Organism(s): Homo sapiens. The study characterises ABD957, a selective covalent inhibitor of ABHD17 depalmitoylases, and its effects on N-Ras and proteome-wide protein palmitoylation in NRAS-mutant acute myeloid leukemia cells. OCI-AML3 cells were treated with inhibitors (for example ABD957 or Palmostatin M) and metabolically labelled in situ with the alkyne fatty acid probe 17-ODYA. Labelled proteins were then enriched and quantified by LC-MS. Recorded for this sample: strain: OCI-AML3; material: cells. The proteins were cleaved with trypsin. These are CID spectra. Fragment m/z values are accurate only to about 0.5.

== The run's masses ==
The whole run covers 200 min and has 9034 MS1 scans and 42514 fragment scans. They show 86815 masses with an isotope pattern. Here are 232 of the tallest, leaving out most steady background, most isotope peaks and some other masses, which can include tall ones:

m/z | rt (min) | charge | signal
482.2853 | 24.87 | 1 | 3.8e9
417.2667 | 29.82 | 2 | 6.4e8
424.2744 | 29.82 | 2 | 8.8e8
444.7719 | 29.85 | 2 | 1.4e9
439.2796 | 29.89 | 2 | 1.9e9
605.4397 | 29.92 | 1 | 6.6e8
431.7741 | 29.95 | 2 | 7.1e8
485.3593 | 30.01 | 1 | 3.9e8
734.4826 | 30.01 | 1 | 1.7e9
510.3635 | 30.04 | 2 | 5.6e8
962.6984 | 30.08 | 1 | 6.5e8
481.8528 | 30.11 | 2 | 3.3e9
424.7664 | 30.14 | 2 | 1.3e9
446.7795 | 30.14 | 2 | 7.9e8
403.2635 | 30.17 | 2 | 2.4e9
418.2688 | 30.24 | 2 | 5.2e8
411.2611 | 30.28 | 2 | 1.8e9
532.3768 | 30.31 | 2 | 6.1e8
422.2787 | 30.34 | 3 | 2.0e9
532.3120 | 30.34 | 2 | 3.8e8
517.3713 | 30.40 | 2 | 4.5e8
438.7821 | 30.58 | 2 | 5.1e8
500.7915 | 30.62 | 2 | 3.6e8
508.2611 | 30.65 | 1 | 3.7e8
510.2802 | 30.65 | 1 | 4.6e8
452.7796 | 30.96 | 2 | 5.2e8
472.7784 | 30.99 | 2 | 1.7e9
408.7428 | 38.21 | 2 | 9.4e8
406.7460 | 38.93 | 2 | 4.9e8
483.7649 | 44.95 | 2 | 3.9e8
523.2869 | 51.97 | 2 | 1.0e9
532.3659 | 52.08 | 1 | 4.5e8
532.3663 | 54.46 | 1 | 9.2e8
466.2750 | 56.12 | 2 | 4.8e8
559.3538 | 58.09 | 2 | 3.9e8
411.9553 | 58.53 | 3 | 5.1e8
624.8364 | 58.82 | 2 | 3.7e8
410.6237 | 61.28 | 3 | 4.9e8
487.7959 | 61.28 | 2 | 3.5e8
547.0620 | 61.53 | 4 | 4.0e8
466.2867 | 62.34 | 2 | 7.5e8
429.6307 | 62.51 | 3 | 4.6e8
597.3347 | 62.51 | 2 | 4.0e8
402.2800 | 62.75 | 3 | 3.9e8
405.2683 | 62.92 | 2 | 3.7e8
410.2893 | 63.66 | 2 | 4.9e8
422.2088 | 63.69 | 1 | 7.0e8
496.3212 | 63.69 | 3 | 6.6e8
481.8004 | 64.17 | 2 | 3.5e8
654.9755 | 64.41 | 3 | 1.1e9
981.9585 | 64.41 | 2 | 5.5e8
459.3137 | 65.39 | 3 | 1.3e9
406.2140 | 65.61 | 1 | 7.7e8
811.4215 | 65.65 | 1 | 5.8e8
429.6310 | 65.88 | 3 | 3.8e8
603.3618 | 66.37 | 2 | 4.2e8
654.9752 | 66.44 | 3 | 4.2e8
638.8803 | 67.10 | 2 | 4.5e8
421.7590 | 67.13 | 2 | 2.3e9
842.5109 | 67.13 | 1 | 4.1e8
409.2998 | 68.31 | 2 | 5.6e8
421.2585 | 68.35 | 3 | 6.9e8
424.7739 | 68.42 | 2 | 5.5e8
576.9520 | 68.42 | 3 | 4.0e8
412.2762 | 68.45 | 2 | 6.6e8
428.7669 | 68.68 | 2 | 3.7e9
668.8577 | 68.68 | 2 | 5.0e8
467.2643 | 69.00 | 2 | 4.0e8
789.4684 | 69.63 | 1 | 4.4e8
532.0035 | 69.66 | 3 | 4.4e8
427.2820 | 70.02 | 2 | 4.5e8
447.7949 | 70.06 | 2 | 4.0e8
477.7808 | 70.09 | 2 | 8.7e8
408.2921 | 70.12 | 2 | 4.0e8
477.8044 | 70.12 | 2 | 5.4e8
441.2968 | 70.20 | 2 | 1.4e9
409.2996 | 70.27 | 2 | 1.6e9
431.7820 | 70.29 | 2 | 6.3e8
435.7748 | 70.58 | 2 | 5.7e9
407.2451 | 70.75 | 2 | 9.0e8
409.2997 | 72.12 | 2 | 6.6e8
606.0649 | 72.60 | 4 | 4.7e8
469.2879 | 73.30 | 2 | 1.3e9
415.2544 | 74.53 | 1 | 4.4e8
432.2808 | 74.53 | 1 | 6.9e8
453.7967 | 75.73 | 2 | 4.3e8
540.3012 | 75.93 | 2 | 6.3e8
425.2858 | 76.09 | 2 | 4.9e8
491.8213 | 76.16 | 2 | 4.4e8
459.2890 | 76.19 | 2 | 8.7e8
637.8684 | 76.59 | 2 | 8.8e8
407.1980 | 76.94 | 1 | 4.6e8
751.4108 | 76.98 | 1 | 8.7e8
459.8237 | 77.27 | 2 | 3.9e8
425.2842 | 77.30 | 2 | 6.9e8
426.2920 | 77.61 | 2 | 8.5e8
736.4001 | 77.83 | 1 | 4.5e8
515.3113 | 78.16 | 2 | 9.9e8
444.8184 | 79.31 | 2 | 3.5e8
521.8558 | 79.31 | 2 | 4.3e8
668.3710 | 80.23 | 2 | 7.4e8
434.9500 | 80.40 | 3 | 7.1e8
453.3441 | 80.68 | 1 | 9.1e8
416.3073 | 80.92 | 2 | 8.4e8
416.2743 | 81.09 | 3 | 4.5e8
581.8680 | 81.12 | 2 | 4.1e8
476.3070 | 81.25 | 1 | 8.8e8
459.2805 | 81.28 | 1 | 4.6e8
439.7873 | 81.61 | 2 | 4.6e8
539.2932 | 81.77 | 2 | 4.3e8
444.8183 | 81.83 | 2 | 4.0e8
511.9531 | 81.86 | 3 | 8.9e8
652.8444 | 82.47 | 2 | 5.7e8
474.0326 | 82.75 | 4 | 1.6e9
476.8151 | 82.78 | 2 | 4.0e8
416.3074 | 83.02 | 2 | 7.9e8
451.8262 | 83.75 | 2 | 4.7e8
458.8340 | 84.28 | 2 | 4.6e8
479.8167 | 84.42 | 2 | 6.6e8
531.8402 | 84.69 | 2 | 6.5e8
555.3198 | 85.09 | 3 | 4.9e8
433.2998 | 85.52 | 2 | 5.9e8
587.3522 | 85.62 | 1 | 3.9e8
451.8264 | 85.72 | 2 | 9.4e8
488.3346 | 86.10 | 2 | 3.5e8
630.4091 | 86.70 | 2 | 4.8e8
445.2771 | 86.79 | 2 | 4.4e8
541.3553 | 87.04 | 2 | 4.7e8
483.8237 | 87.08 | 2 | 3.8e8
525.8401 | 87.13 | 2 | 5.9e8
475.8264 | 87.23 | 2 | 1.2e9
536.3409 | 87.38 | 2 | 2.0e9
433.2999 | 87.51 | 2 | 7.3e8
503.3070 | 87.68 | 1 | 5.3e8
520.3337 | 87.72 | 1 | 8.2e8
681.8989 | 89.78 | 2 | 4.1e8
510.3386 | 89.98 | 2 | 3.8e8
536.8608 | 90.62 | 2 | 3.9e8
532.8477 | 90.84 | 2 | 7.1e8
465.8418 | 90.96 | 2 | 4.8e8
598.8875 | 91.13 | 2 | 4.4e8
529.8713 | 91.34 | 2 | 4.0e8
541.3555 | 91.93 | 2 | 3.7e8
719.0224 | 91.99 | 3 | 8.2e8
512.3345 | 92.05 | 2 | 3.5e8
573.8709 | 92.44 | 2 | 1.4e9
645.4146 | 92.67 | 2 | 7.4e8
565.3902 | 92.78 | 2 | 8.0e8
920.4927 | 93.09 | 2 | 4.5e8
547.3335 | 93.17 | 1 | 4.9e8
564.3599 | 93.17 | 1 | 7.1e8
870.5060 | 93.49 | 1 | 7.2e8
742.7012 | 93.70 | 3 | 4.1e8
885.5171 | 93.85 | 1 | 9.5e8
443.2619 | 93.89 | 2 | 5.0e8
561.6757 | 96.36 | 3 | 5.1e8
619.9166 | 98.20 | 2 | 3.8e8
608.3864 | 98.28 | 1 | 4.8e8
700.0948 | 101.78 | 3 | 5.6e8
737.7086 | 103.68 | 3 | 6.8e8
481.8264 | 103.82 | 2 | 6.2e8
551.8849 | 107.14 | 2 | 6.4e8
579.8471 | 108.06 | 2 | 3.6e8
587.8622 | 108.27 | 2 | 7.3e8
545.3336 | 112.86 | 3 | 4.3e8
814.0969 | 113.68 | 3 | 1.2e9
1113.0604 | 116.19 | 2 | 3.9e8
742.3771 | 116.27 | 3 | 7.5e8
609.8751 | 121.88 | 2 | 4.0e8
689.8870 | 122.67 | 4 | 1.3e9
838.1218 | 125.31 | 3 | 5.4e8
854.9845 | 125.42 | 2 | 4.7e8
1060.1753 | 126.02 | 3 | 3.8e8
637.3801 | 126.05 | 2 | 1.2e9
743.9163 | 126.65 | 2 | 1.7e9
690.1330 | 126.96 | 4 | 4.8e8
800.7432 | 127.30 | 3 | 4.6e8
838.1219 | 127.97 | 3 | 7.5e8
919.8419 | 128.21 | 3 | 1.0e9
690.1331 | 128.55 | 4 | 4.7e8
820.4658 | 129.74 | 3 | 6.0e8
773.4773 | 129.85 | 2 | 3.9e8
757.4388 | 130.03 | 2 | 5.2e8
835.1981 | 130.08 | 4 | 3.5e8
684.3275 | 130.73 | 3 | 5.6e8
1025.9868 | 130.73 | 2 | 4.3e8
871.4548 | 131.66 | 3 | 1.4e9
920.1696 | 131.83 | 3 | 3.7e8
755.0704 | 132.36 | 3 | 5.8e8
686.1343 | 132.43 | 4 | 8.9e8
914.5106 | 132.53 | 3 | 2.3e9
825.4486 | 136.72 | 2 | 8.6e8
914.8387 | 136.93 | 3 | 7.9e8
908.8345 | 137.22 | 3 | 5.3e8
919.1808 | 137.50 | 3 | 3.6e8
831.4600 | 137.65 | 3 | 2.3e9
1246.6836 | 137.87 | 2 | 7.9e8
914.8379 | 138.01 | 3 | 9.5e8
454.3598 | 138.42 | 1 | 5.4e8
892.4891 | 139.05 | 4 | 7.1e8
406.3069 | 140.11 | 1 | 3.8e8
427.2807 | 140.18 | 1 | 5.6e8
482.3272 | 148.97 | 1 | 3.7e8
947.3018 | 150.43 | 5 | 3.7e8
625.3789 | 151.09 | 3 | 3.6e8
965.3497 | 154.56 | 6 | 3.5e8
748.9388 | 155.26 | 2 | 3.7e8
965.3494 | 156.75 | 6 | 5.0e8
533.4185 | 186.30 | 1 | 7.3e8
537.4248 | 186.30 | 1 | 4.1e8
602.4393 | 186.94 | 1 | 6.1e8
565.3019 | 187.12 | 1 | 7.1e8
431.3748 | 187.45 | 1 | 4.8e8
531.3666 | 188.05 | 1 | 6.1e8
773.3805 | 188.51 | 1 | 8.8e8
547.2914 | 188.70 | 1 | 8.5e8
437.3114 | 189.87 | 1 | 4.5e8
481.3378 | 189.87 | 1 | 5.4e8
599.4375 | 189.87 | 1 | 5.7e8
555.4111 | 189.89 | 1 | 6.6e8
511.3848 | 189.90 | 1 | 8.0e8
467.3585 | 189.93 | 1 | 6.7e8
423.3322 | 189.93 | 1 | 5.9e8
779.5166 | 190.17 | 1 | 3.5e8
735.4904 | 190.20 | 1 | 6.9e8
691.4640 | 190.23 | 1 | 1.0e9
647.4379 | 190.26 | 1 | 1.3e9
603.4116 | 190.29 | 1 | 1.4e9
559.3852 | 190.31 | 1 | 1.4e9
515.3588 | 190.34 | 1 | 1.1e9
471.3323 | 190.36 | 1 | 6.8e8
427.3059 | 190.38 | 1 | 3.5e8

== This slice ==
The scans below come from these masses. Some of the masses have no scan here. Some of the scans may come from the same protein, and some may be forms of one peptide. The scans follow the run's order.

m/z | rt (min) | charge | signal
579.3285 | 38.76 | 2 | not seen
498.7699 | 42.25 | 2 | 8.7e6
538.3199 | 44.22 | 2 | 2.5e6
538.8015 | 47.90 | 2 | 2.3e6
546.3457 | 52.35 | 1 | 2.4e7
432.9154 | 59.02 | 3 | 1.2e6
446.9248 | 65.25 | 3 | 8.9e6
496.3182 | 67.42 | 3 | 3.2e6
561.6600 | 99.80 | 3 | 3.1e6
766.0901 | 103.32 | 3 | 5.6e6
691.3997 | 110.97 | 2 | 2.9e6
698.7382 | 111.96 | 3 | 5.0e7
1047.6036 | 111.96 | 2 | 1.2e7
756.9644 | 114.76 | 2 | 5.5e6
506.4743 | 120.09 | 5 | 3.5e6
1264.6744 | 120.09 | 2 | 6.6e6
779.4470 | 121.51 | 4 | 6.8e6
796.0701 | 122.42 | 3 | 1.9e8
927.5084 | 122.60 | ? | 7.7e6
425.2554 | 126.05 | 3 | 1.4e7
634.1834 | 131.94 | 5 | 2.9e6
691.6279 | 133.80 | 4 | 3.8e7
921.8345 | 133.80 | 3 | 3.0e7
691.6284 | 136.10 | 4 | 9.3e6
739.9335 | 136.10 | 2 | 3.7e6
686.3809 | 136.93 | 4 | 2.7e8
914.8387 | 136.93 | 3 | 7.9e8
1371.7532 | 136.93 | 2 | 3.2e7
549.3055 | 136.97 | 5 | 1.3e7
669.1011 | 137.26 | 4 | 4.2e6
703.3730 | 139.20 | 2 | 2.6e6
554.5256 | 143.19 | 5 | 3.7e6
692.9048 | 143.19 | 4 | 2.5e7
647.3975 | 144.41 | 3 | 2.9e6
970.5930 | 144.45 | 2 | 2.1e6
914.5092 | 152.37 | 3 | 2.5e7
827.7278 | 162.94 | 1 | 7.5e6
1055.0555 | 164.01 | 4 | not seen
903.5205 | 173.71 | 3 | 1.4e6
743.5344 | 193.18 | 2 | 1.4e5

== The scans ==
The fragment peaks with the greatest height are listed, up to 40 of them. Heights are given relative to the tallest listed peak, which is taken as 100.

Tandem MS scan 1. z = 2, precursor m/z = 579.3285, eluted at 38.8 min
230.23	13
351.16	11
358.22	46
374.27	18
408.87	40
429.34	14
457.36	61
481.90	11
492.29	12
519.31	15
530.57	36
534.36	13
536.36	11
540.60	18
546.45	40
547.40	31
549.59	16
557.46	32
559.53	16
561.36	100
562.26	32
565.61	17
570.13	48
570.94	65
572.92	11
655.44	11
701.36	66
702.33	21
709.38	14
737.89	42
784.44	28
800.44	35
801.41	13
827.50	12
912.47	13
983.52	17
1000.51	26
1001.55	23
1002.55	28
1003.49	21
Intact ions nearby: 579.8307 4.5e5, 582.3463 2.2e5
Candidate: [TMT6plex]-QVPTEQAR
Estimated confidence: confident, 99%
From: Ras-related protein Rab-40C (RAB40C, Q96S21)
Interpreted peaks: 351.16 is y6^2; 358.22 is b1; 374.27 is y3; 429.34 is a2; 457.36 is b2; 536.36 is b3-H2O; 570.13 is prec-H2O^2; 655.44 is b4; 701.36 is y6; 702.33 is y6+i; 784.44 is b5; 800.44 is y7; 801.41 is y7+i; 912.47 is b6; 983.52 is b7

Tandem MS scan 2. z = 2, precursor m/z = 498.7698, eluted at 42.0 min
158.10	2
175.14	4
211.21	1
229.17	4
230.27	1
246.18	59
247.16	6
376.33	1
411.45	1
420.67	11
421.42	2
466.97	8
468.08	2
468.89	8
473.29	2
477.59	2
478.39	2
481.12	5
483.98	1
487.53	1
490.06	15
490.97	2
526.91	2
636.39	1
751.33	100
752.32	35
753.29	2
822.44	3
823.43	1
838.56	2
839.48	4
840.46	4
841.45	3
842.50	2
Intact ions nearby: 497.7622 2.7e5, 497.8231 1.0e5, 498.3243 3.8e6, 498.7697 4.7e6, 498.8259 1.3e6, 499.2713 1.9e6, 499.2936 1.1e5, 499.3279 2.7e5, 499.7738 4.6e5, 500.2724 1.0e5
Candidate: [TMT6plex]-GSVYDAR
Estimated confidence: probable, 95%
From: Mitochondrial thiamine pyrophosphate carrier (SLC25A19, Q9HC21)
Interpreted peaks: 175.14 is y1; 229.17 is y2-NH3; 246.18 is y2; 490.06 is prec-H2O^2; 636.39 is b4; 751.33 is b5; 752.32 is b5+i; 822.44 is b6; 823.43 is b6+i

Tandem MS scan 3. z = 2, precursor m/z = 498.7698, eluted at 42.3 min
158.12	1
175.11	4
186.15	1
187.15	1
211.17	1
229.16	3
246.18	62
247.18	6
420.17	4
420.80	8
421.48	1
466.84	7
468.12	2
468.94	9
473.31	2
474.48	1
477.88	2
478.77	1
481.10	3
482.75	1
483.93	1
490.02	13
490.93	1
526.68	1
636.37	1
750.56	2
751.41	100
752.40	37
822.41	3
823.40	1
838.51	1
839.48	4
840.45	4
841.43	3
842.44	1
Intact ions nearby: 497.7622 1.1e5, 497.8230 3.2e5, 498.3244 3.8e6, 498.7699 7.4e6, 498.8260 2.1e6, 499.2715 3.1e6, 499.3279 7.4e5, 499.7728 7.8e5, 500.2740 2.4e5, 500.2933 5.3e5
The same precursor as scan 2 and at about the same time. Recurring here: that scan's b4, b5, b6, y1 and y2.
Candidate: [TMT6plex]-GSVYDAR
Estimated confidence: probable, 95%
From: Mitochondrial thiamine pyrophosphate carrier (SLC25A19, Q9HC21)
Interpreted peaks: 175.11 is y1; 229.16 is y2-NH3; 246.18 is y2; 473.31 is b3; 490.02 is prec-H2O^2; 636.37 is b4; 751.41 is b5; 752.40 is b5+i; 822.41 is b6; 823.40 is b6+i

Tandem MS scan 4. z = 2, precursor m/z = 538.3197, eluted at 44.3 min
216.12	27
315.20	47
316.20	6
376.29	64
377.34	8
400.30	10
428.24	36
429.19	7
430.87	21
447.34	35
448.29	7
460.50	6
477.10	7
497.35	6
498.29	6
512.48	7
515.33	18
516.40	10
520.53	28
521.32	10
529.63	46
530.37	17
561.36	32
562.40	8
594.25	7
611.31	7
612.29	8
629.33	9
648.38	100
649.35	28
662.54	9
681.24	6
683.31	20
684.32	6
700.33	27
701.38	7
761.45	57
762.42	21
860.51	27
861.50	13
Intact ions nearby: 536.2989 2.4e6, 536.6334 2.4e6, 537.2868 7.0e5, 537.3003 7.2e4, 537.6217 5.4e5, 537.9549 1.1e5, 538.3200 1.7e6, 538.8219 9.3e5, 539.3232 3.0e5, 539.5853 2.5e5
Candidate: SQVISNAK[TMT6plex]
Estimated confidence: confident, 99%
From: Heat shock 70 kDa protein 4 (HSPA4, P34932)
Interpreted peaks: 216.12 is b2; 315.20 is b3; 376.29 is y1; 377.34 is y1+i; 400.30 is a4; 428.24 is b4; 429.19 is b4+i; 430.87 is y6^2; 447.34 is y2; 448.29 is y2+i; 497.35 is b5-H2O; 515.33 is b5; 529.63 is prec-H2O^2; 561.36 is y3; 562.40 is y3+i; 611.31 is b6-H2O; 612.29 is b6-NH3; 629.33 is b6; 648.38 is y4; 649.35 is y4+i; 683.31 is b7-NH3; 684.32 is b7-NH3+i; 700.33 is b7; 701.38 is b7+i; 761.45 is y5; 762.42 is y5+i; 860.51 is y6; 861.50 is y6+i

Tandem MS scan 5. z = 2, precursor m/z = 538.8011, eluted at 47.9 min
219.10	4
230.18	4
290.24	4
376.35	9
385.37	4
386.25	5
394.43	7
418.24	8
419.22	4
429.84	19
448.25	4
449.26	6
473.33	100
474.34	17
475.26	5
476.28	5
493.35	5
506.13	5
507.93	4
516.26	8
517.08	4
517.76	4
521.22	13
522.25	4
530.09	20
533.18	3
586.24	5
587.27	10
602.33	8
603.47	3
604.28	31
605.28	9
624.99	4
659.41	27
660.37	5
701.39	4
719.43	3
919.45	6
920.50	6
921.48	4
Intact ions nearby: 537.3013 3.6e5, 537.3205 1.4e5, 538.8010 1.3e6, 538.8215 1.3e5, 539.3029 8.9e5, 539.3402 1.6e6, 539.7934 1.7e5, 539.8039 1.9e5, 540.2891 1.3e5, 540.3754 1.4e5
Candidate: FAAQGEPK[TMT6plex]
Estimated confidence: confident, 99%
From: Mitochondrial thiamine pyrophosphate carrier (SLC25A19, Q9HC21)
Interpreted peaks: 219.10 is b2; 290.24 is b3; 376.35 is y1; 394.43 is y5^2; 418.24 is b4; 429.84 is y6^2; 473.33 is y2; 474.34 is y2+i; 475.26 is b5; 530.09 is prec-H2O^2; 586.24 is b6-H2O; 587.27 is b6-NH3; 602.33 is y3; 603.47 is y3+i; 604.28 is b6; 605.28 is b6+i; 659.41 is y4; 660.37 is y4+i; 701.39 is b7

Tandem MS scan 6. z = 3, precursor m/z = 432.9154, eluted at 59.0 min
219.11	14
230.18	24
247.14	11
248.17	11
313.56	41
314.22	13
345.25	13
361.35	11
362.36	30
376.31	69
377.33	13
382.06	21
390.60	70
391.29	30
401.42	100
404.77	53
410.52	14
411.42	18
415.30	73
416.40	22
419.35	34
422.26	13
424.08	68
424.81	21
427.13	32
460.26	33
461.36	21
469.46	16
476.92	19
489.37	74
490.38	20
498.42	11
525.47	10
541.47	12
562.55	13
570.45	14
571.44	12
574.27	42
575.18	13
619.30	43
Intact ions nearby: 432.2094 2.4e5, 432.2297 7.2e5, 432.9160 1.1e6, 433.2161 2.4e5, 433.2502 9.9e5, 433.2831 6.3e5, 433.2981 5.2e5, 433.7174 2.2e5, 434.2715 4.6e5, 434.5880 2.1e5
Candidate: [TMT6plex]-DDNPHLK[TMT6plex]
Estimated confidence: confident, 99%
From: GrpE protein homolog 1, mitochondrial (GRPEL1, Q9HAV7)
Interpreted peaks: 345.25 is b1; 362.36 is y4^2; 376.31 is y1; 377.33 is y1+i; 404.77 is b5^2; 419.35 is y5^2; 427.13 is prec-H2O^3; 460.26 is b2; 476.92 is y6^2; 489.37 is y2; 490.38 is y2+i; 574.27 is b3; 575.18 is b3+i

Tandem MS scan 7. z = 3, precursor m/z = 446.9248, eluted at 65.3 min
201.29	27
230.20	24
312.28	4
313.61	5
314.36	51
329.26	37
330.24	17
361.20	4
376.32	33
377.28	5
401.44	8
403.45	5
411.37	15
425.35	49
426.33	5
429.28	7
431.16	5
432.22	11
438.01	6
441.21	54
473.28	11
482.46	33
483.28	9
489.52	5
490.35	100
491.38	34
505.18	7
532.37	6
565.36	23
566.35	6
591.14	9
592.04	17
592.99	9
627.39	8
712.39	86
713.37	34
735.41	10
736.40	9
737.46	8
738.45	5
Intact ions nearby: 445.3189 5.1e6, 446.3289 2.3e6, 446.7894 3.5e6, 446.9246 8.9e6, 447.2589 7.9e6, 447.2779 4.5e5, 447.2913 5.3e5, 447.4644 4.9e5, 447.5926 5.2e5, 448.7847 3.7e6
Candidate: [TMT6plex]-TYAFHNK[TMT6plex]
Estimated confidence: probable, 95%
From: Serpin B10 (SERPINB10, P48595)
Interpreted peaks: 314.36 is y3^2; 376.32 is y1; 377.28 is y1+i; 425.35 is b5^2; 441.21 is prec-H2O^3; 473.28 is y2-NH3 or b6-H2O^2; 482.46 is b6^2; 490.35 is y2; 491.38 is y2+i; 565.36 is b3; 566.35 is b3+i; 627.39 is y3; 712.39 is b4; 713.37 is b4+i

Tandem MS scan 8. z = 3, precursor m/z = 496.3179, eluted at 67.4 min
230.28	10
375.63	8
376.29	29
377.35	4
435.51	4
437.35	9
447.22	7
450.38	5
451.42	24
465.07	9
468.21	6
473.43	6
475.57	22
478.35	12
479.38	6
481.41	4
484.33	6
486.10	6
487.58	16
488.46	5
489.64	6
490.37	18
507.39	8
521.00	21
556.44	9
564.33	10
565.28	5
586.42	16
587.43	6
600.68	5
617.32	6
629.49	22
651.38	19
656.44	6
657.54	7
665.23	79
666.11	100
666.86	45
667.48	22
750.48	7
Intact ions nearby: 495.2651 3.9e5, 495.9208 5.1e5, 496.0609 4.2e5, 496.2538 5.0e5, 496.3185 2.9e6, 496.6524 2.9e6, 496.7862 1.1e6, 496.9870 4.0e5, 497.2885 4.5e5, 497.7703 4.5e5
Candidate: K[TMT6plex]VEAPFIPK[TMT6plex]
Estimated confidence: likely, 70%
From: cAMP-dependent protein kinase catalytic subunit alpha (PRKACA, P17612) (or a close relative), if the peptide is right
Interpreted peaks: 376.29 is y1; 377.35 is y1+i; 451.42 is b6^2 or y6^2; 473.43 is y2; 490.37 is prec-H2O^3; 556.44 is b8^2 or y8-H2O^2; 586.42 is y3 or b3; 657.54 is b4

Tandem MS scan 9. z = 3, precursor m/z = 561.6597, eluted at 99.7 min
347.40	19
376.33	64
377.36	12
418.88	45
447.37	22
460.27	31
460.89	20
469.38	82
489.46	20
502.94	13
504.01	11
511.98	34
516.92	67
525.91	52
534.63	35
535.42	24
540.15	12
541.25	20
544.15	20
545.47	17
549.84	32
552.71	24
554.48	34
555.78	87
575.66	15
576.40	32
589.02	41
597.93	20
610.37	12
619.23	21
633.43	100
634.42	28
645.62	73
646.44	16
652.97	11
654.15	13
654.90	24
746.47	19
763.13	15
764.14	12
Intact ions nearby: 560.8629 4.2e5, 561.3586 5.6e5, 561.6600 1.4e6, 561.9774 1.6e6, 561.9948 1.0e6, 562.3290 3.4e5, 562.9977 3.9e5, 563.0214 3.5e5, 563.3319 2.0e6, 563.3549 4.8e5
Candidate: [TMT6plex]-AWPHDTIGSLK[TMT6plex]
Estimated confidence: confident, 99%
From: Transmembrane and ubiquitin-like domain-containing protein 1 (TMUB1, Q9BVT8)
Interpreted peaks: 376.33 is y1; 377.36 is y1+i; 418.88 is b5^2; 469.38 is b6^2; 489.46 is y2; 525.91 is b7^2; 545.47 is b8-H2O^2; 554.48 is b8^2; 555.78 is prec-H2O^3; 576.40 is y3; 597.93 is b9^2; 633.43 is y4; 634.42 is y4+i; 746.47 is y5

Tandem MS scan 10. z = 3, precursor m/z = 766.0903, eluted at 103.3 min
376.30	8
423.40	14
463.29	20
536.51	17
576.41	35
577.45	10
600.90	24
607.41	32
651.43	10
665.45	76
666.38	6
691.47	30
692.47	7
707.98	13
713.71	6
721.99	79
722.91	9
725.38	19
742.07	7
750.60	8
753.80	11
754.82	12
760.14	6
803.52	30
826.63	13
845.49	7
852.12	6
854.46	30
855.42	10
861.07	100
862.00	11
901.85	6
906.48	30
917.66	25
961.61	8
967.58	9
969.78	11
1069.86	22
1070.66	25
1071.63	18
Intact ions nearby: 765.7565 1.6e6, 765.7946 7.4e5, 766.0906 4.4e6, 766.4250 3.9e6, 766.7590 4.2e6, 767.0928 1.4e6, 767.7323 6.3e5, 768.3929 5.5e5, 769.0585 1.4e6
Candidate: [TMT6plex]-EK[TMT6plex]EPEEELYDLSK[TMT6plex]
Estimated confidence: confident, 99%
From: Fermitin family homolog 3 (FERMT3, Q86UX7)
Interpreted peaks: 376.30 is y1; 423.40 is b3^2; 463.29 is y2; 536.51 is b5^2; 576.41 is y3; 577.45 is y3+i; 600.90 is b6^2; 665.45 is b7^2; 691.47 is y4; 692.47 is y4+i; 721.99 is b8^2; 760.14 is prec-H2O^3; 803.52 is b9^2; 845.49 is b3; 852.12 is b10-H2O^2; 854.46 is y5; 855.42 is y5+i; 861.07 is b10^2; 917.66 is b11^2; 967.58 is y6; 969.78 is y12^2

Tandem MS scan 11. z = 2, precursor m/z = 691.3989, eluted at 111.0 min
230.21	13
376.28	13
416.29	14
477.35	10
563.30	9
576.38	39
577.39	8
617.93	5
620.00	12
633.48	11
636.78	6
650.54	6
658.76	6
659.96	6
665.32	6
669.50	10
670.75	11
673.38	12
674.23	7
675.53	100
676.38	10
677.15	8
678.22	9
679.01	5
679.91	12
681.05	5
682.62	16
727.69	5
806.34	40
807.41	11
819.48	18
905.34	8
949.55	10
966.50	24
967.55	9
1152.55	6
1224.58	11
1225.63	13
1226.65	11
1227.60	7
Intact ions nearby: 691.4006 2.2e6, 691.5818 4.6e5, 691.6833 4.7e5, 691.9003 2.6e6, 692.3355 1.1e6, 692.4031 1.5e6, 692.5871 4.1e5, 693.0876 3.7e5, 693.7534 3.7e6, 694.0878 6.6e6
Candidate: [TMT6plex]-DAM[Oxidation]RSVTK[TMT6plex]
Estimated confidence: probable, 90%
From: Probable ATP-dependent RNA helicase DDX56 (DDX56, Q9NY93)
Interpreted peaks: 376.28 is y1; 416.29 is b2; 477.35 is y2; 563.30 is b3; 576.38 is y3; 577.39 is y3+i; 682.62 is prec-H2O^2; 806.34 is b5; 807.41 is b5+i; 819.48 is y5; 905.34 is b6; 949.55 is y6-NH3; 966.50 is y6; 967.55 is y6+i

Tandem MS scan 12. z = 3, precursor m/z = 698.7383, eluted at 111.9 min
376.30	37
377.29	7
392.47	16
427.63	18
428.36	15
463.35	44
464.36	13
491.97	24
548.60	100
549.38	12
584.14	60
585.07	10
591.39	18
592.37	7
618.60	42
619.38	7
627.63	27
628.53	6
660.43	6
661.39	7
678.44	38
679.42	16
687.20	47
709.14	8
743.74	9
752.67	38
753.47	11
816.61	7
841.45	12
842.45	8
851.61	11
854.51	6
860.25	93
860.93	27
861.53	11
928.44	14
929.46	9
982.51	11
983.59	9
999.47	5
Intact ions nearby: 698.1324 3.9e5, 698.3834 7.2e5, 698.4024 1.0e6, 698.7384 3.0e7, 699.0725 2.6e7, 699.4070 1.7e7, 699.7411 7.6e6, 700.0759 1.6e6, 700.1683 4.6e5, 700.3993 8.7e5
Candidate: [TMT6plex]-AVVVNAAQLASYSQSK[TMT6plex]
Estimated confidence: confident, 99%
From: Mitochondrial 2-oxoglutarate/malate carrier protein (SLC25A11, Q02978)
Interpreted peaks: 376.30 is y1; 377.29 is y1+i; 392.47 is b6^2; 463.35 is y2; 464.36 is y2+i; 491.97 is b8^2; 548.60 is b9^2; 584.14 is b10^2; 591.39 is y3; 592.37 is y3+i; 618.60 is b11-H2O^2; 627.63 is b11^2; 660.43 is y4-H2O; 661.39 is y4-NH3; 678.44 is y4; 679.42 is y4+i; 709.14 is b12^2; 752.67 is b13^2; 816.61 is b14^2; 841.45 is y5; 842.45 is y5+i; 854.51 is b7; 860.25 is b15^2; 928.44 is y6; 929.46 is y6+i; 982.51 is y7-NH3 or b8; 999.47 is y7

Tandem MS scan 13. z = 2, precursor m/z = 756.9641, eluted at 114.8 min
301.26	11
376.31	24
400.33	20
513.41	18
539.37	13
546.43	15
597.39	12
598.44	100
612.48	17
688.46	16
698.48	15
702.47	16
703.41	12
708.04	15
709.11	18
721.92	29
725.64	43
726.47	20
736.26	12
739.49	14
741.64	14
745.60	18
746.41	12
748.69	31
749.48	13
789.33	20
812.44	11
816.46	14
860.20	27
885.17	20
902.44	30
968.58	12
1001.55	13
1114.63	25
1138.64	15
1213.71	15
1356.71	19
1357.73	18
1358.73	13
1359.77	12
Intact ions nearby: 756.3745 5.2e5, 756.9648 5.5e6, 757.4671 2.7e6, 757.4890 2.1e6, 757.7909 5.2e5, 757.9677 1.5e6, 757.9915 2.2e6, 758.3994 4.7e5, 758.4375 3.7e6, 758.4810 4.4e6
Candidate: [TMT6plex]-AVGLQLYYK[TMT6plex]
Estimated confidence: confident, 99%
From: Serpin B10 (SERPINB10, P48595)
Interpreted peaks: 301.26 is b1; 376.31 is y1; 400.33 is b2; 539.37 is y2; 698.48 is b5; 702.47 is y3

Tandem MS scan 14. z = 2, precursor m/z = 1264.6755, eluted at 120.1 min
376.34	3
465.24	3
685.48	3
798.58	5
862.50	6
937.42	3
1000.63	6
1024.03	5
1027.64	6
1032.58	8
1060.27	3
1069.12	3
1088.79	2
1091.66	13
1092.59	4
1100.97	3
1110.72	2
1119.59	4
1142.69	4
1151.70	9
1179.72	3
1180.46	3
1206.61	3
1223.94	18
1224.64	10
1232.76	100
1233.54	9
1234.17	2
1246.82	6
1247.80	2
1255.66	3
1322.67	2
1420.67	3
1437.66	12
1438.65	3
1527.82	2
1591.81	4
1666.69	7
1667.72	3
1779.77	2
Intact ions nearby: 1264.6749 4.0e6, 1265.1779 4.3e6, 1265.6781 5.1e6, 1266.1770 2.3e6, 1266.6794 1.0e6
Candidate: IITHPNFNGNTLDNDIM[Oxidation]LIK[TMT6plex]
Estimated confidence: confident, 99%
From: Trypsin (P00761, Sus scrofa), a common contaminant
Interpreted peaks: 376.34 is y1; 465.24 is b4; 862.50 is y5; 937.42 is b8; 1032.58 is y16^2; 1091.66 is y7; 1092.59 is y7+i; 1100.97 is y17^2; 1142.69 is y18-H2O^2; 1151.70 is y18^2; 1206.61 is y8; 1255.66 is prec-H2O^2; 1322.67 is b12; 1437.66 is b13; 1438.65 is b13+i; 1591.81 is y12; 1666.69 is b15; 1667.72 is b15+i; 1779.77 is b16

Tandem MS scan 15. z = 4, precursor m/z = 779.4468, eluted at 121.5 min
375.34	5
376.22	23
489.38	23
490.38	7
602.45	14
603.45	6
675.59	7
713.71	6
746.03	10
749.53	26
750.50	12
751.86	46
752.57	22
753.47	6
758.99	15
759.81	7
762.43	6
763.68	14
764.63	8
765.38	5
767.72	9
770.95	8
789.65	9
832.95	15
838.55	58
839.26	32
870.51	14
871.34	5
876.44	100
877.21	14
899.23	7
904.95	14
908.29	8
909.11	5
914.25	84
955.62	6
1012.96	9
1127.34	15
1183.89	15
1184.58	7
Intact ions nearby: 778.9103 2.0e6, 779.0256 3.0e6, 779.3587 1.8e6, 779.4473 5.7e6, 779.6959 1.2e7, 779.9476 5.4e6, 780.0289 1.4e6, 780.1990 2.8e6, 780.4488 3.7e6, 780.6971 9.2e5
Candidate: [TMT6plex]-K[TMT6plex]IITHPNFNGNTLDNDIM[Oxidation]LIK[TMT6plex]
Estimated confidence: confident, 99%
From: Trypsin (P00761, Sus scrofa), a common contaminant
Interpreted peaks: 375.34 is y4^2; 376.22 is y1; 489.38 is y2; 490.38 is y2+i; 602.45 is y3; 603.45 is y3+i; 749.53 is y4; 750.50 is y4+i; 751.86 is b16^3; 758.99 is y11-H2O^2; 789.65 is b17^3; 838.55 is b18^3; 839.26 is b11-H2O^2; 876.44 is b19^3; 914.25 is b20^3; 1012.96 is b14^2; 1127.34 is b16^2; 1183.89 is b17^2

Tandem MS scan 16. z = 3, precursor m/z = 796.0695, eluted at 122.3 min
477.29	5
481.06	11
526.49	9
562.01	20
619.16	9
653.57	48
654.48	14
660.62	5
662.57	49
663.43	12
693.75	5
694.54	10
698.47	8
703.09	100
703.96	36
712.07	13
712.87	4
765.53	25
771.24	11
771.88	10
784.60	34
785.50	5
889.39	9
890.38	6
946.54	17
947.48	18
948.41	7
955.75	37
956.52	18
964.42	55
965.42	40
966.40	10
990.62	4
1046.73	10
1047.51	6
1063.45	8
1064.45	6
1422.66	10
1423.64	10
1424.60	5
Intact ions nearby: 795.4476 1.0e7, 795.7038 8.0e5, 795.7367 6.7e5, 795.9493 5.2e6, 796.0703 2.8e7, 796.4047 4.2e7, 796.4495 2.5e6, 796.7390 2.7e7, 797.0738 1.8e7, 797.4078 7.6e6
Candidate: no confident match

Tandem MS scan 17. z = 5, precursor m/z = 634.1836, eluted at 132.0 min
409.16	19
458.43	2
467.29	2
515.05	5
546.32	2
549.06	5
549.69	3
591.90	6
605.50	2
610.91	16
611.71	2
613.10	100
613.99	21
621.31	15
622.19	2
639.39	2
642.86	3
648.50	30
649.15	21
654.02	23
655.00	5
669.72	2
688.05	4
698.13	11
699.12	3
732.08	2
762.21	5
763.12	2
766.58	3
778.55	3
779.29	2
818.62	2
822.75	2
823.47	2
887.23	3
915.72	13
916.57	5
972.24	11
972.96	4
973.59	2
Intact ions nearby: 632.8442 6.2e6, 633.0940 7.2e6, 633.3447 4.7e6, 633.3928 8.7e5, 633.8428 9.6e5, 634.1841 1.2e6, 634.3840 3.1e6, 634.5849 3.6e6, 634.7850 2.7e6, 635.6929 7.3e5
Candidate: NELHNLLDK[TMT6plex]PQLQGIPVLVLGNK[TMT6plex]R
Estimated confidence: probable, 90%
From: ADP-ribosylation factor-like protein 8A (ARL8A, Q96BM9) (or a close relative)
Interpreted peaks: 610.91 is b14^3; 613.10 is y9^2; 621.31 is y15^3; 648.50 is b15^3; 654.02 is b9^2; 698.13 is y11^2; 762.21 is y12^2; 766.58 is b11^2; 887.23 is b13^2; 915.72 is y6 or b14^2; 972.24 is b15^2

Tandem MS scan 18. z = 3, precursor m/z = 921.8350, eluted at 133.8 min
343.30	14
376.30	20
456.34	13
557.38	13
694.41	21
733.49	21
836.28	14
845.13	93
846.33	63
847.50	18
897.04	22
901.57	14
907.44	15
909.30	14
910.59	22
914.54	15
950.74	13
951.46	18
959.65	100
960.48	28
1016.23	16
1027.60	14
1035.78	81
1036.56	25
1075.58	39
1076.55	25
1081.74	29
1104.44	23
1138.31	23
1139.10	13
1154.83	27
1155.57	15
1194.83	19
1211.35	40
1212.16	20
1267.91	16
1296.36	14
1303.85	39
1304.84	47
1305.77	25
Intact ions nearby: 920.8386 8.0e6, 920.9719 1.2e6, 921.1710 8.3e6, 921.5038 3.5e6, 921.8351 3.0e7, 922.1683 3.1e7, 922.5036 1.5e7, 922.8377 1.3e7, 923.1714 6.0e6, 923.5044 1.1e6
Candidate: [TMT6plex]-IITHPNFNGNTLDNDIMLIK[TMT6plex] plus a sodium ion in place of a proton (+21.982 Da), site not determined
Estimated confidence: probable, 90%
From: Trypsin (P00761, Sus scrofa), a common contaminant
Interpreted peaks: 343.30 is b1; 376.30 is y1; 456.34 is b2; 557.38 is b3; 694.41 is b4; 733.49 is y4; 845.13 is b13^2; 959.65 is b15^2; 1016.23 is b16^2; 1035.78 is y16^2; 1075.58 is y7; 1076.55 is y7+i; 1081.74 is b17^2; 1104.44 is y17^2; 1138.31 is b18^2; 1154.83 is y18^2; 1194.83 is b19^2; 1211.35 is y19^2

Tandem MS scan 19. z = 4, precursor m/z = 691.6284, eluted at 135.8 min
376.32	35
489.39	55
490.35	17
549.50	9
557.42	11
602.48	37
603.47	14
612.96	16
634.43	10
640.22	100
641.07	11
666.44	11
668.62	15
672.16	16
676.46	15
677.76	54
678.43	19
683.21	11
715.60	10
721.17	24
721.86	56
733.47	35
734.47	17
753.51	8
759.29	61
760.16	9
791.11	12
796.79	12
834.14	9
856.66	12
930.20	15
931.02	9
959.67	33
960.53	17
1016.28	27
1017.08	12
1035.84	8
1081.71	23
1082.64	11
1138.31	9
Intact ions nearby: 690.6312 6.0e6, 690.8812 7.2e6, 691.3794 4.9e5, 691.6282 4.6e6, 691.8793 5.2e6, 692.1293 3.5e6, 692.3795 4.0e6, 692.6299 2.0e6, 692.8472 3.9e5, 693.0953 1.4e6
The same neutral mass as scan 18, at another charge, but 2 min later. A modification may sit on another residue here, which would move the fragments between the two sites. The peaks in common include that scan's b3, b15^2, b16^2, b17^2, b18^2, y1, y4 and y16^2.
Candidate: [TMT6plex]-IITHPNFNGNTLDNDIMLIK[TMT6plex] and a sodium ion in place of a proton (+21.982 Da), position not fixed by the fragments
Estimated confidence: probable, 90%
From: Trypsin (P00761, Sus scrofa), a common contaminant
Interpreted peaks: 376.32 is y1; 489.39 is y2; 490.35 is y2+i; 549.50 is y7^2; 557.42 is b3; 602.48 is y3; 603.47 is y3+i; 666.44 is a4; 676.46 is b4-H2O; 715.60 is y4-H2O; 733.47 is y4; 734.47 is y4+i; 834.14 is b13^2; 856.66 is y13^2; 930.20 is y14^2; 959.67 is b15^2; 1016.28 is b16^2; 1035.84 is y16^2; 1081.71 is b17^2; 1138.31 is b18^2

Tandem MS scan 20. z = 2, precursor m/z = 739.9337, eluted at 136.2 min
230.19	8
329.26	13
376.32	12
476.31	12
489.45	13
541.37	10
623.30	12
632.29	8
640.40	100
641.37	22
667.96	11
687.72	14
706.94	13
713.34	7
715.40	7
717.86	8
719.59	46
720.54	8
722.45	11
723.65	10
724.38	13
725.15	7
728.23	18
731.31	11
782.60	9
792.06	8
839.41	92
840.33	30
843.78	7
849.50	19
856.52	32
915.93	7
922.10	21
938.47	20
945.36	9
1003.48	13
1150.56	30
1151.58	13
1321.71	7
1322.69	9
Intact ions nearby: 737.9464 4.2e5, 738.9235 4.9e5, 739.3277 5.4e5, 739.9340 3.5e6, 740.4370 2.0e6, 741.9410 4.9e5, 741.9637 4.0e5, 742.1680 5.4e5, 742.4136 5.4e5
Candidate: [TMT6plex]-VFFTDVPVIGR
Estimated confidence: confident, 99%
From: Solute carrier family 35 member E2B (SLC35E2B, P0CK96)
Interpreted peaks: 329.26 is b1; 476.31 is b2; 541.37 is y5; 623.30 is b3; 640.40 is y6; 641.37 is y6+i; 724.38 is b4; 839.41 is b5; 840.33 is b5+i; 856.52 is y8; 938.47 is b6; 1003.48 is y9; 1150.56 is y10; 1151.58 is y10+i

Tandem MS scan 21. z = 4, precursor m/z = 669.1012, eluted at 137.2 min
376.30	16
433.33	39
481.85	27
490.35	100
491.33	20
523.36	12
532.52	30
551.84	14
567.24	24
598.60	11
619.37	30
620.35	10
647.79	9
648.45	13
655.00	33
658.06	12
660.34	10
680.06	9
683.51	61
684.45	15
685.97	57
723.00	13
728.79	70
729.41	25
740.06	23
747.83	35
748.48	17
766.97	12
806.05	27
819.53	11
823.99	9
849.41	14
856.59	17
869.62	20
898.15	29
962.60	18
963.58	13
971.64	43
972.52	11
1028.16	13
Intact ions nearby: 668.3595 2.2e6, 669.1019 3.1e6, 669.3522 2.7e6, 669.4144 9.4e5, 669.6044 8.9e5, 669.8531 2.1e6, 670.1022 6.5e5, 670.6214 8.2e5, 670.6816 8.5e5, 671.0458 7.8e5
Candidate: [TMT6plex]-SSYPGQITGNMIC[Carbamidomethyl]VGFLEGGK[TMT6plex]
Estimated confidence: confident, 99%
From: Trypsin (P00761, Sus scrofa), a common contaminant
Interpreted peaks: 376.30 is y1; 433.33 is y2; 490.35 is y3; 491.33 is y3+i; 532.52 is b8^2; 567.24 is b3; 619.37 is y4; 620.35 is y4+i; 655.00 is y10^2; 683.51 is b11^2; 740.06 is b12^2; 806.05 is y13^2; 849.41 is b6; 856.59 is y14^2; 869.62 is b14^2; 898.15 is b15^2; 962.60 is b7 or b16-H2O^2; 971.64 is b16^2; 1028.16 is b17^2

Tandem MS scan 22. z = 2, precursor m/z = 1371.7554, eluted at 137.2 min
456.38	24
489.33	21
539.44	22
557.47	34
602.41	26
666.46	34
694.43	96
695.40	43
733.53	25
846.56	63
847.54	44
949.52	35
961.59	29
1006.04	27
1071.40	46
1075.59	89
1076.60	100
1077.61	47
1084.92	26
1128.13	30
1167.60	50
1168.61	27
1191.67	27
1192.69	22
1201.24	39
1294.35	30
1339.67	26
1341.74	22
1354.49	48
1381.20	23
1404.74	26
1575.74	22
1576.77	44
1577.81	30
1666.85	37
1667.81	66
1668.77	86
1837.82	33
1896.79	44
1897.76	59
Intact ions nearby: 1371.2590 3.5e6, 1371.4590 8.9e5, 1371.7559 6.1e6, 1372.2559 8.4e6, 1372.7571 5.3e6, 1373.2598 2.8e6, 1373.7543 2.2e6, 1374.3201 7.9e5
Against scan 18, the neutral mass is about 20.99 Da lighter. The peaks in common include that scan's b2, b3, b4, y4 and y7.
Candidate: [TMT6plex]-IITHPNFN[Deamidated]GNTLDNDIMLIK[TMT6plex]
Estimated confidence: probable, 90%
From: Trypsin (P00761, Sus scrofa), a common contaminant
Interpreted peaks: 456.38 is b2; 489.33 is y2; 539.44 is b3-H2O; 557.47 is b3; 602.41 is y3; 666.46 is a4; 694.43 is b4; 695.40 is b4+i; 733.53 is y4; 846.56 is y5; 847.54 is y5+i; 961.59 is y6; 1075.59 is y7; 1167.60 is b8; 1168.61 is b8+i; 1191.67 is y19-H2O^2; 1404.74 is y10; 1575.74 is y12; 1667.81 is b13; 1837.82 is y14; 1896.79 is b15; 1897.76 is b15+i

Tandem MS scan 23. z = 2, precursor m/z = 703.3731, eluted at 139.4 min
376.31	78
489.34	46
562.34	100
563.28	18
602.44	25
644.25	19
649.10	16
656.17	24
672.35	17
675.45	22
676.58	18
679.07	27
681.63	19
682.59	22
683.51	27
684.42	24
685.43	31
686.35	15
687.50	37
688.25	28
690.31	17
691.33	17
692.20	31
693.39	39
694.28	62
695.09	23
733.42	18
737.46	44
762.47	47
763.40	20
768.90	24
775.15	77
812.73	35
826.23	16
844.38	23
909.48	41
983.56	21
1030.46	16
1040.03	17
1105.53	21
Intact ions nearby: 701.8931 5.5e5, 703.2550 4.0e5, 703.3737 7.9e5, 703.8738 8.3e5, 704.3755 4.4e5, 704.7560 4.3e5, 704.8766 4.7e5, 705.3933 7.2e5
Candidate: YEGFFSLWK[TMT6plex]
Estimated confidence: confident, 99%
From: Mitochondrial 2-oxoglutarate/malate carrier protein (SLC25A11, Q02978)
Interpreted peaks: 376.31 is y1; 562.34 is y2; 563.28 is y2+i; 644.25 is b5; 675.45 is y3; 694.28 is prec-H2O^2; 762.47 is y4; 763.40 is y4+i; 844.38 is b7; 909.48 is y5; 1030.46 is b8

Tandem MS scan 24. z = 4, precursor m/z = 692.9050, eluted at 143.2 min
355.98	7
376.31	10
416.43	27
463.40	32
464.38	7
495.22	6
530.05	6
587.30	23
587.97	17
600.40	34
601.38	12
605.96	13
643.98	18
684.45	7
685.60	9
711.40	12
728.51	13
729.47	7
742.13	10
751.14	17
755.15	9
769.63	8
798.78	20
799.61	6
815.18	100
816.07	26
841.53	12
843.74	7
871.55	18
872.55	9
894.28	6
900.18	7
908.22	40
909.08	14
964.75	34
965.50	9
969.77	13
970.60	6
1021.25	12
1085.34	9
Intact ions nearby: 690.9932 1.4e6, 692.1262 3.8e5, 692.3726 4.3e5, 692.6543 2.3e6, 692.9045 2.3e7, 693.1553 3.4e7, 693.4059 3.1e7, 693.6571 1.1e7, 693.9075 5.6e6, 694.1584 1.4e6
Candidate: [TMT6plex]-EK[TMT6plex]DNIDITLQWLIQHSK[TMT6plex]
Estimated confidence: confident, 99%
From: ADP-ribosylation factor-like protein 8A (ARL8A, Q96BM9) (or a close relative)
Interpreted peaks: 376.31 is y1; 416.43 is b3^2; 463.40 is y2; 464.38 is y2+i; 495.22 is y10^3; 530.05 is b5^2; 587.30 is b6^2; 600.40 is y3; 601.38 is y3+i; 643.98 is b7^2; 685.60 is b8-H2O^2; 711.40 is y4-NH3; 728.51 is y4; 729.47 is y4+i; 742.13 is y10^2 or b9-H2O^2; 751.14 is b9^2; 769.63 is b15^3; 798.78 is y11^2 or b16^3; 815.18 is b10^2; 841.53 is y5; 908.22 is b11^2; 964.75 is b12^2; 969.77 is y14^2; 1021.25 is b13^2; 1085.34 is b14^2

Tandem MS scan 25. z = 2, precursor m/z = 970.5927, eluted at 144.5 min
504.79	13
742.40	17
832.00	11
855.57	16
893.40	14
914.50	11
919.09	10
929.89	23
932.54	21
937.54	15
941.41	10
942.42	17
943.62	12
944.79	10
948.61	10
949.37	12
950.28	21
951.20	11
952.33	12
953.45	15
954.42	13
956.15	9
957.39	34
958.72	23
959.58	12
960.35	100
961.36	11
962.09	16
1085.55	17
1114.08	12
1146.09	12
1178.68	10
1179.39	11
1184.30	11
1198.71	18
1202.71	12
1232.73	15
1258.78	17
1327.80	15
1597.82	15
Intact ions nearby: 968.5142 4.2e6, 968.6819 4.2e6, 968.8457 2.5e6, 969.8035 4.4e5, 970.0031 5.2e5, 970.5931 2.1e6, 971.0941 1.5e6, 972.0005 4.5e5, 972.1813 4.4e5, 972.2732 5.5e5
Candidate: [TMT6plex]-IGNVEISQVTIVGIIR
Estimated confidence: probable, 90%
From: Replication protein A 32 kDa subunit (RPA2, P15927)
Interpreted peaks: 742.40 is b5; 855.57 is b6; 914.50 is a7; 942.42 is b7; 943.62 is b7+i; 1085.55 is y10; 1198.71 is y11; 1327.80 is y12; 1597.82 is y15

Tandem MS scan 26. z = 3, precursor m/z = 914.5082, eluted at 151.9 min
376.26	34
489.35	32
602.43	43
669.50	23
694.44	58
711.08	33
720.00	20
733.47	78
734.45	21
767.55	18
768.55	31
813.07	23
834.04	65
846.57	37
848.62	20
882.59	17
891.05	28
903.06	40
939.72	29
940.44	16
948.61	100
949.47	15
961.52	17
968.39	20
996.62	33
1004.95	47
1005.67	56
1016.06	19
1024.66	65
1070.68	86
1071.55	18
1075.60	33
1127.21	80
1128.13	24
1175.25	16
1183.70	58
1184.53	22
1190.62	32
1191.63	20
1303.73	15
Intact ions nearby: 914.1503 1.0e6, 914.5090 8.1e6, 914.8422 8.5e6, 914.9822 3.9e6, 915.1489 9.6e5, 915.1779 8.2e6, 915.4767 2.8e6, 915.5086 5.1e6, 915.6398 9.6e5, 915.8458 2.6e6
Against scan 22, the neutral mass is about 0.99 Da lighter. The peaks in common include scan 22's b4, y2, y3, y4, y5, y6 and y7.
Candidate: [TMT6plex]-IITHPNFNGNTLDNDIMLIK[TMT6plex]
Estimated confidence: confident, 99%
From: Trypsin (P00761, Sus scrofa), a common contaminant
Interpreted peaks: 376.26 is y1; 489.35 is y2; 602.43 is y3; 669.50 is b10^2; 694.44 is b4; 711.08 is b11-H2O^2; 720.00 is b11^2; 733.47 is y4; 734.45 is y4+i; 767.55 is b12-H2O^2; 834.04 is b13^2; 846.57 is y5; 891.05 is b14^2; 939.72 is b15-H2O^2; 948.61 is b15^2; 961.52 is y6; 1004.95 is b16^2; 1024.66 is y16^2; 1070.68 is b17^2; 1075.60 is y7; 1127.21 is b18^2; 1183.70 is b19^2; 1190.62 is y8; 1191.63 is y8+i; 1303.73 is y9

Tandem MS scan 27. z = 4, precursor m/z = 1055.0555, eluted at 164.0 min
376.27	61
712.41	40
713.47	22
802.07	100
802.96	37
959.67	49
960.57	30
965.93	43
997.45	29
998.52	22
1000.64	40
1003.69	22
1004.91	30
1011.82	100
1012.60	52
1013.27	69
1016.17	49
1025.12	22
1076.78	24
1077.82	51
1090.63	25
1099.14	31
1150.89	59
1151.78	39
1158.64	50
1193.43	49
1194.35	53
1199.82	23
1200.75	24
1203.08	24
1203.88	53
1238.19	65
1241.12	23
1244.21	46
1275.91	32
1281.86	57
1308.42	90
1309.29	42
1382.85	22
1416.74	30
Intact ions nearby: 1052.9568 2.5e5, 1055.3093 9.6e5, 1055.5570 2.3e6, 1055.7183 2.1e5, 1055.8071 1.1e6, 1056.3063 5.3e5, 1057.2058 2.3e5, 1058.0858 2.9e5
Candidate: [TMT6plex]-APISNPGMSEAGNFGGNSFMPANGLTVAQNQVLNLIK[TMT6plex]
Estimated confidence: possible, 60%
From: Replication protein A 32 kDa subunit (RPA2, P15927), if the peptide is right
Interpreted peaks: 376.27 is y1; 712.41 is b5; 713.47 is b5+i; 959.67 is b18^2; 997.45 is b8; 998.52 is b8+i; 1011.82 is y17^2; 1150.89 is y19^2; 1194.35 is y20^2; 1308.42 is y23^2

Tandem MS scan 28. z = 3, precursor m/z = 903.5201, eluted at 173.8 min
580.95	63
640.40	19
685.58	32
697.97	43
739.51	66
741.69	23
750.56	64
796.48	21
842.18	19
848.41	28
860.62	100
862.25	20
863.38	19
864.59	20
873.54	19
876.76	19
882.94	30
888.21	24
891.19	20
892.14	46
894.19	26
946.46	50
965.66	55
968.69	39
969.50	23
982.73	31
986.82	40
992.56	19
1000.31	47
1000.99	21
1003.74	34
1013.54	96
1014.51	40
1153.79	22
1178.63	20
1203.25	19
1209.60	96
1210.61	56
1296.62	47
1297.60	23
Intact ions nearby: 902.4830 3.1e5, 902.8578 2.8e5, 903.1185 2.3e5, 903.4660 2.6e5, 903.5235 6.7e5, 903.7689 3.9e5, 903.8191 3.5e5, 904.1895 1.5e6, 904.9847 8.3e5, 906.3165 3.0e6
Candidate: [TMT6plex]-SPLLVGPVSVSFSPVPSLAEIVER
Estimated confidence: probable, 90%
From: Beta-1,4-galactosyltransferase 3 (B4GALT3, O60512)
Interpreted peaks: 640.40 is b4; 697.97 is b12-H2O^2; 739.51 is b5; 750.56 is b13^2; 796.48 is b6; 848.41 is b15^2; 888.21 is b16-H2O^2; 992.56 is b8; 1013.54 is y9; 1014.51 is y9+i; 1153.79 is b21^2; 1178.63 is b10; 1203.25 is b22^2; 1209.60 is y11; 1210.61 is y11+i; 1296.62 is y12; 1297.60 is y12+i

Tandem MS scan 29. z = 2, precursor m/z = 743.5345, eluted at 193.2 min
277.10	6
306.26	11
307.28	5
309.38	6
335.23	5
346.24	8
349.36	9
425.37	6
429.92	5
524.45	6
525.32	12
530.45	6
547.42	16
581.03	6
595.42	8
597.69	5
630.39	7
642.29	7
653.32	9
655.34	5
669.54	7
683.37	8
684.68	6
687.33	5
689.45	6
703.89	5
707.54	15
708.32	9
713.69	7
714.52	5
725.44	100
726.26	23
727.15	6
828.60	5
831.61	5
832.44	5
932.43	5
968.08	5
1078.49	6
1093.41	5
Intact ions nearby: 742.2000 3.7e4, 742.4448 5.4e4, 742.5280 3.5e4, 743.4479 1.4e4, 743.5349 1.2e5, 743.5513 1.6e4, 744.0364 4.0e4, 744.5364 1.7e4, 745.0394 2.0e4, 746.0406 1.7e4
Candidate: unidentified

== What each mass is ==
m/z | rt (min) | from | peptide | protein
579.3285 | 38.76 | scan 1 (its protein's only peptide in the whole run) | [TMT6plex]-QVPTEQAR | RAB40C (rests on one peptide)
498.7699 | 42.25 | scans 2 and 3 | [TMT6plex]-GSVYDAR | SLC25A19
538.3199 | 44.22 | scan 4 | SQVISNAK[TMT6plex] | HSPA4
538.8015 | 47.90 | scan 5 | FAAQGEPK[TMT6plex] | SLC25A19
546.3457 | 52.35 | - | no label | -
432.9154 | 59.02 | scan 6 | [TMT6plex]-DDNPHLK[TMT6plex] | GRPEL1
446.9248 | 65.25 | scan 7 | [TMT6plex]-TYAFHNK[TMT6plex] | SERPINB10
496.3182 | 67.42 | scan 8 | K[TMT6plex]VEAPFIPK[TMT6plex] (uncertain) | PRKACA (or a close relative), if the peptide is right
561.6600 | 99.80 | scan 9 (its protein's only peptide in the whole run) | [TMT6plex]-AWPHDTIGSLK[TMT6plex] | TMUB1 (rests on one peptide)
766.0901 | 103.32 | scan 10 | [TMT6plex]-EK[TMT6plex]EPEEELYDLSK[TMT6plex] | FERMT3
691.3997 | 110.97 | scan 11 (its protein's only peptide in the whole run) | [TMT6plex]-DAM[Oxidation]RSVTK[TMT6plex] | DDX56 (rests on one peptide)
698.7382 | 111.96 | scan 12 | [TMT6plex]-AVVVNAAQLASYSQSK[TMT6plex] | SLC25A11
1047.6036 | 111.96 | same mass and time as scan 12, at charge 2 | [TMT6plex]-AVVVNAAQLASYSQSK[TMT6plex] | SLC25A11
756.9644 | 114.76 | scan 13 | [TMT6plex]-AVGLQLYYK[TMT6plex] | SERPINB10
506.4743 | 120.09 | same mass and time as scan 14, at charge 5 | IITHPNFNGNTLDNDIM[Oxidation]LIK[TMT6plex] | Trypsin (P00761) of Sus scrofa, a contaminant
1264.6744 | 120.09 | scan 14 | IITHPNFNGNTLDNDIM[Oxidation]LIK[TMT6plex] | Trypsin (P00761) of Sus scrofa, a contaminant
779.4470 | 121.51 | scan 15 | [TMT6plex]-K[TMT6plex]IITHPNFNGNTLDNDIM[Oxidation]LIK[TMT6plex] | Trypsin (P00761) of Sus scrofa, a contaminant
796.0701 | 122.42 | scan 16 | no label | -
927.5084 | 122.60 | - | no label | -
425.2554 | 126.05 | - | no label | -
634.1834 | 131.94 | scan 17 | NELHNLLDK[TMT6plex]PQLQGIPVLVLGNK[TMT6plex]R | ARL8A (or a close relative)
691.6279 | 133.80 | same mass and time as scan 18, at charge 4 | [TMT6plex]-IITHPNFNGNTLDNDIMLIK[TMT6plex], carrying a sodium ion in place of a proton (+21.982 Da) at an undetermined site | Trypsin (P00761) of Sus scrofa, a contaminant
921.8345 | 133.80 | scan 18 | [TMT6plex]-IITHPNFNGNTLDNDIMLIK[TMT6plex] with a sodium ion in place of a proton (+21.982 Da) (unlocalised) | Trypsin (P00761) of Sus scrofa, a contaminant
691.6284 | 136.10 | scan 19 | [TMT6plex]-IITHPNFNGNTLDNDIMLIK[TMT6plex], carrying a sodium ion in place of a proton (+21.982 Da) at an undetermined site | Trypsin (P00761) of Sus scrofa, a contaminant
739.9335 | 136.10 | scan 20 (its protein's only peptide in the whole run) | [TMT6plex]-VFFTDVPVIGR | SLC35E2B (rests on one peptide)
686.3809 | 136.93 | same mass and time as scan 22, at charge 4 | [TMT6plex]-IITHPNFN[Deamidated]GNTLDNDIMLIK[TMT6plex] | Trypsin (P00761) of Sus scrofa, a contaminant
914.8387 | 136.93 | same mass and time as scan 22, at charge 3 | [TMT6plex]-IITHPNFN[Deamidated]GNTLDNDIMLIK[TMT6plex] | Trypsin (P00761) of Sus scrofa, a contaminant
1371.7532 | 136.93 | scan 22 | [TMT6plex]-IITHPNFN[Deamidated]GNTLDNDIMLIK[TMT6plex] | Trypsin (P00761) of Sus scrofa, a contaminant
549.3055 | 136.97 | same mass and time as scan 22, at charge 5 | [TMT6plex]-IITHPNFN[Deamidated]GNTLDNDIMLIK[TMT6plex] | Trypsin (P00761) of Sus scrofa, a contaminant
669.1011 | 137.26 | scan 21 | [TMT6plex]-SSYPGQITGNMIC[Carbamidomethyl]VGFLEGGK[TMT6plex] | Trypsin (P00761) of Sus scrofa, a contaminant
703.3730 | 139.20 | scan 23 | YEGFFSLWK[TMT6plex] | SLC25A11
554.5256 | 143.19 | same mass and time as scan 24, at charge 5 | [TMT6plex]-EK[TMT6plex]DNIDITLQWLIQHSK[TMT6plex] | ARL8A (or a close relative)
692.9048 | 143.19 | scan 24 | [TMT6plex]-EK[TMT6plex]DNIDITLQWLIQHSK[TMT6plex] | ARL8A (or a close relative)
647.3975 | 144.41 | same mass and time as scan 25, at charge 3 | [TMT6plex]-IGNVEISQVTIVGIIR | RPA2
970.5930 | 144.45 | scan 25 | [TMT6plex]-IGNVEISQVTIVGIIR | RPA2
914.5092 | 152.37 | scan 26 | [TMT6plex]-IITHPNFNGNTLDNDIMLIK[TMT6plex] | Trypsin (P00761) of Sus scrofa, a contaminant
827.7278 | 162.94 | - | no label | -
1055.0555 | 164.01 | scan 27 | [TMT6plex]-APISNPGMSEAGNFGGNSFMPANGLTVAQNQVLNLIK[TMT6plex] (uncertain) | RPA2, if the peptide is right
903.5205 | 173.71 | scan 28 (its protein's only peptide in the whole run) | [TMT6plex]-SPLLVGPVSVSFSPVPSLAEIVER | B4GALT3 (rests on one peptide)
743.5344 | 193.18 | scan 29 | no label | -

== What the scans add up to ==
- Scans 2, 3 and 5: 2 peptides of Mitochondrial thiamine pyrophosphate carrier (SLC25A19, Q9HC21). These scans cover residues 110-116 and 146-153 of its 320 residues.
- Scans 7 and 13: 2 peptides of Serpin B10 (SERPINB10, P48595). These scans cover residues 119-125 and 236-244 of its 397 residues.
- Scans 12 and 23: 2 peptides of Mitochondrial 2-oxoglutarate/malate carrier protein (SLC25A11, Q02978). These scans cover residues 191-206 and 272-280 of its 314 residues.
- Scans 14, 15, 18, 19, 21, 22 and 26: 3 peptides of Trypsin (P00761, Sus scrofa), a common contaminant. These scans cover residues 77-97 and 158-178 of its 231 residues.
- Scans 17 and 24: 2 peptides of ADP-ribosylation factor-like protein 8A (ARL8A, Q96BM9). These scans cover residues 109-132 and 166-182 of its 186 residues. Each could also come from a close relative.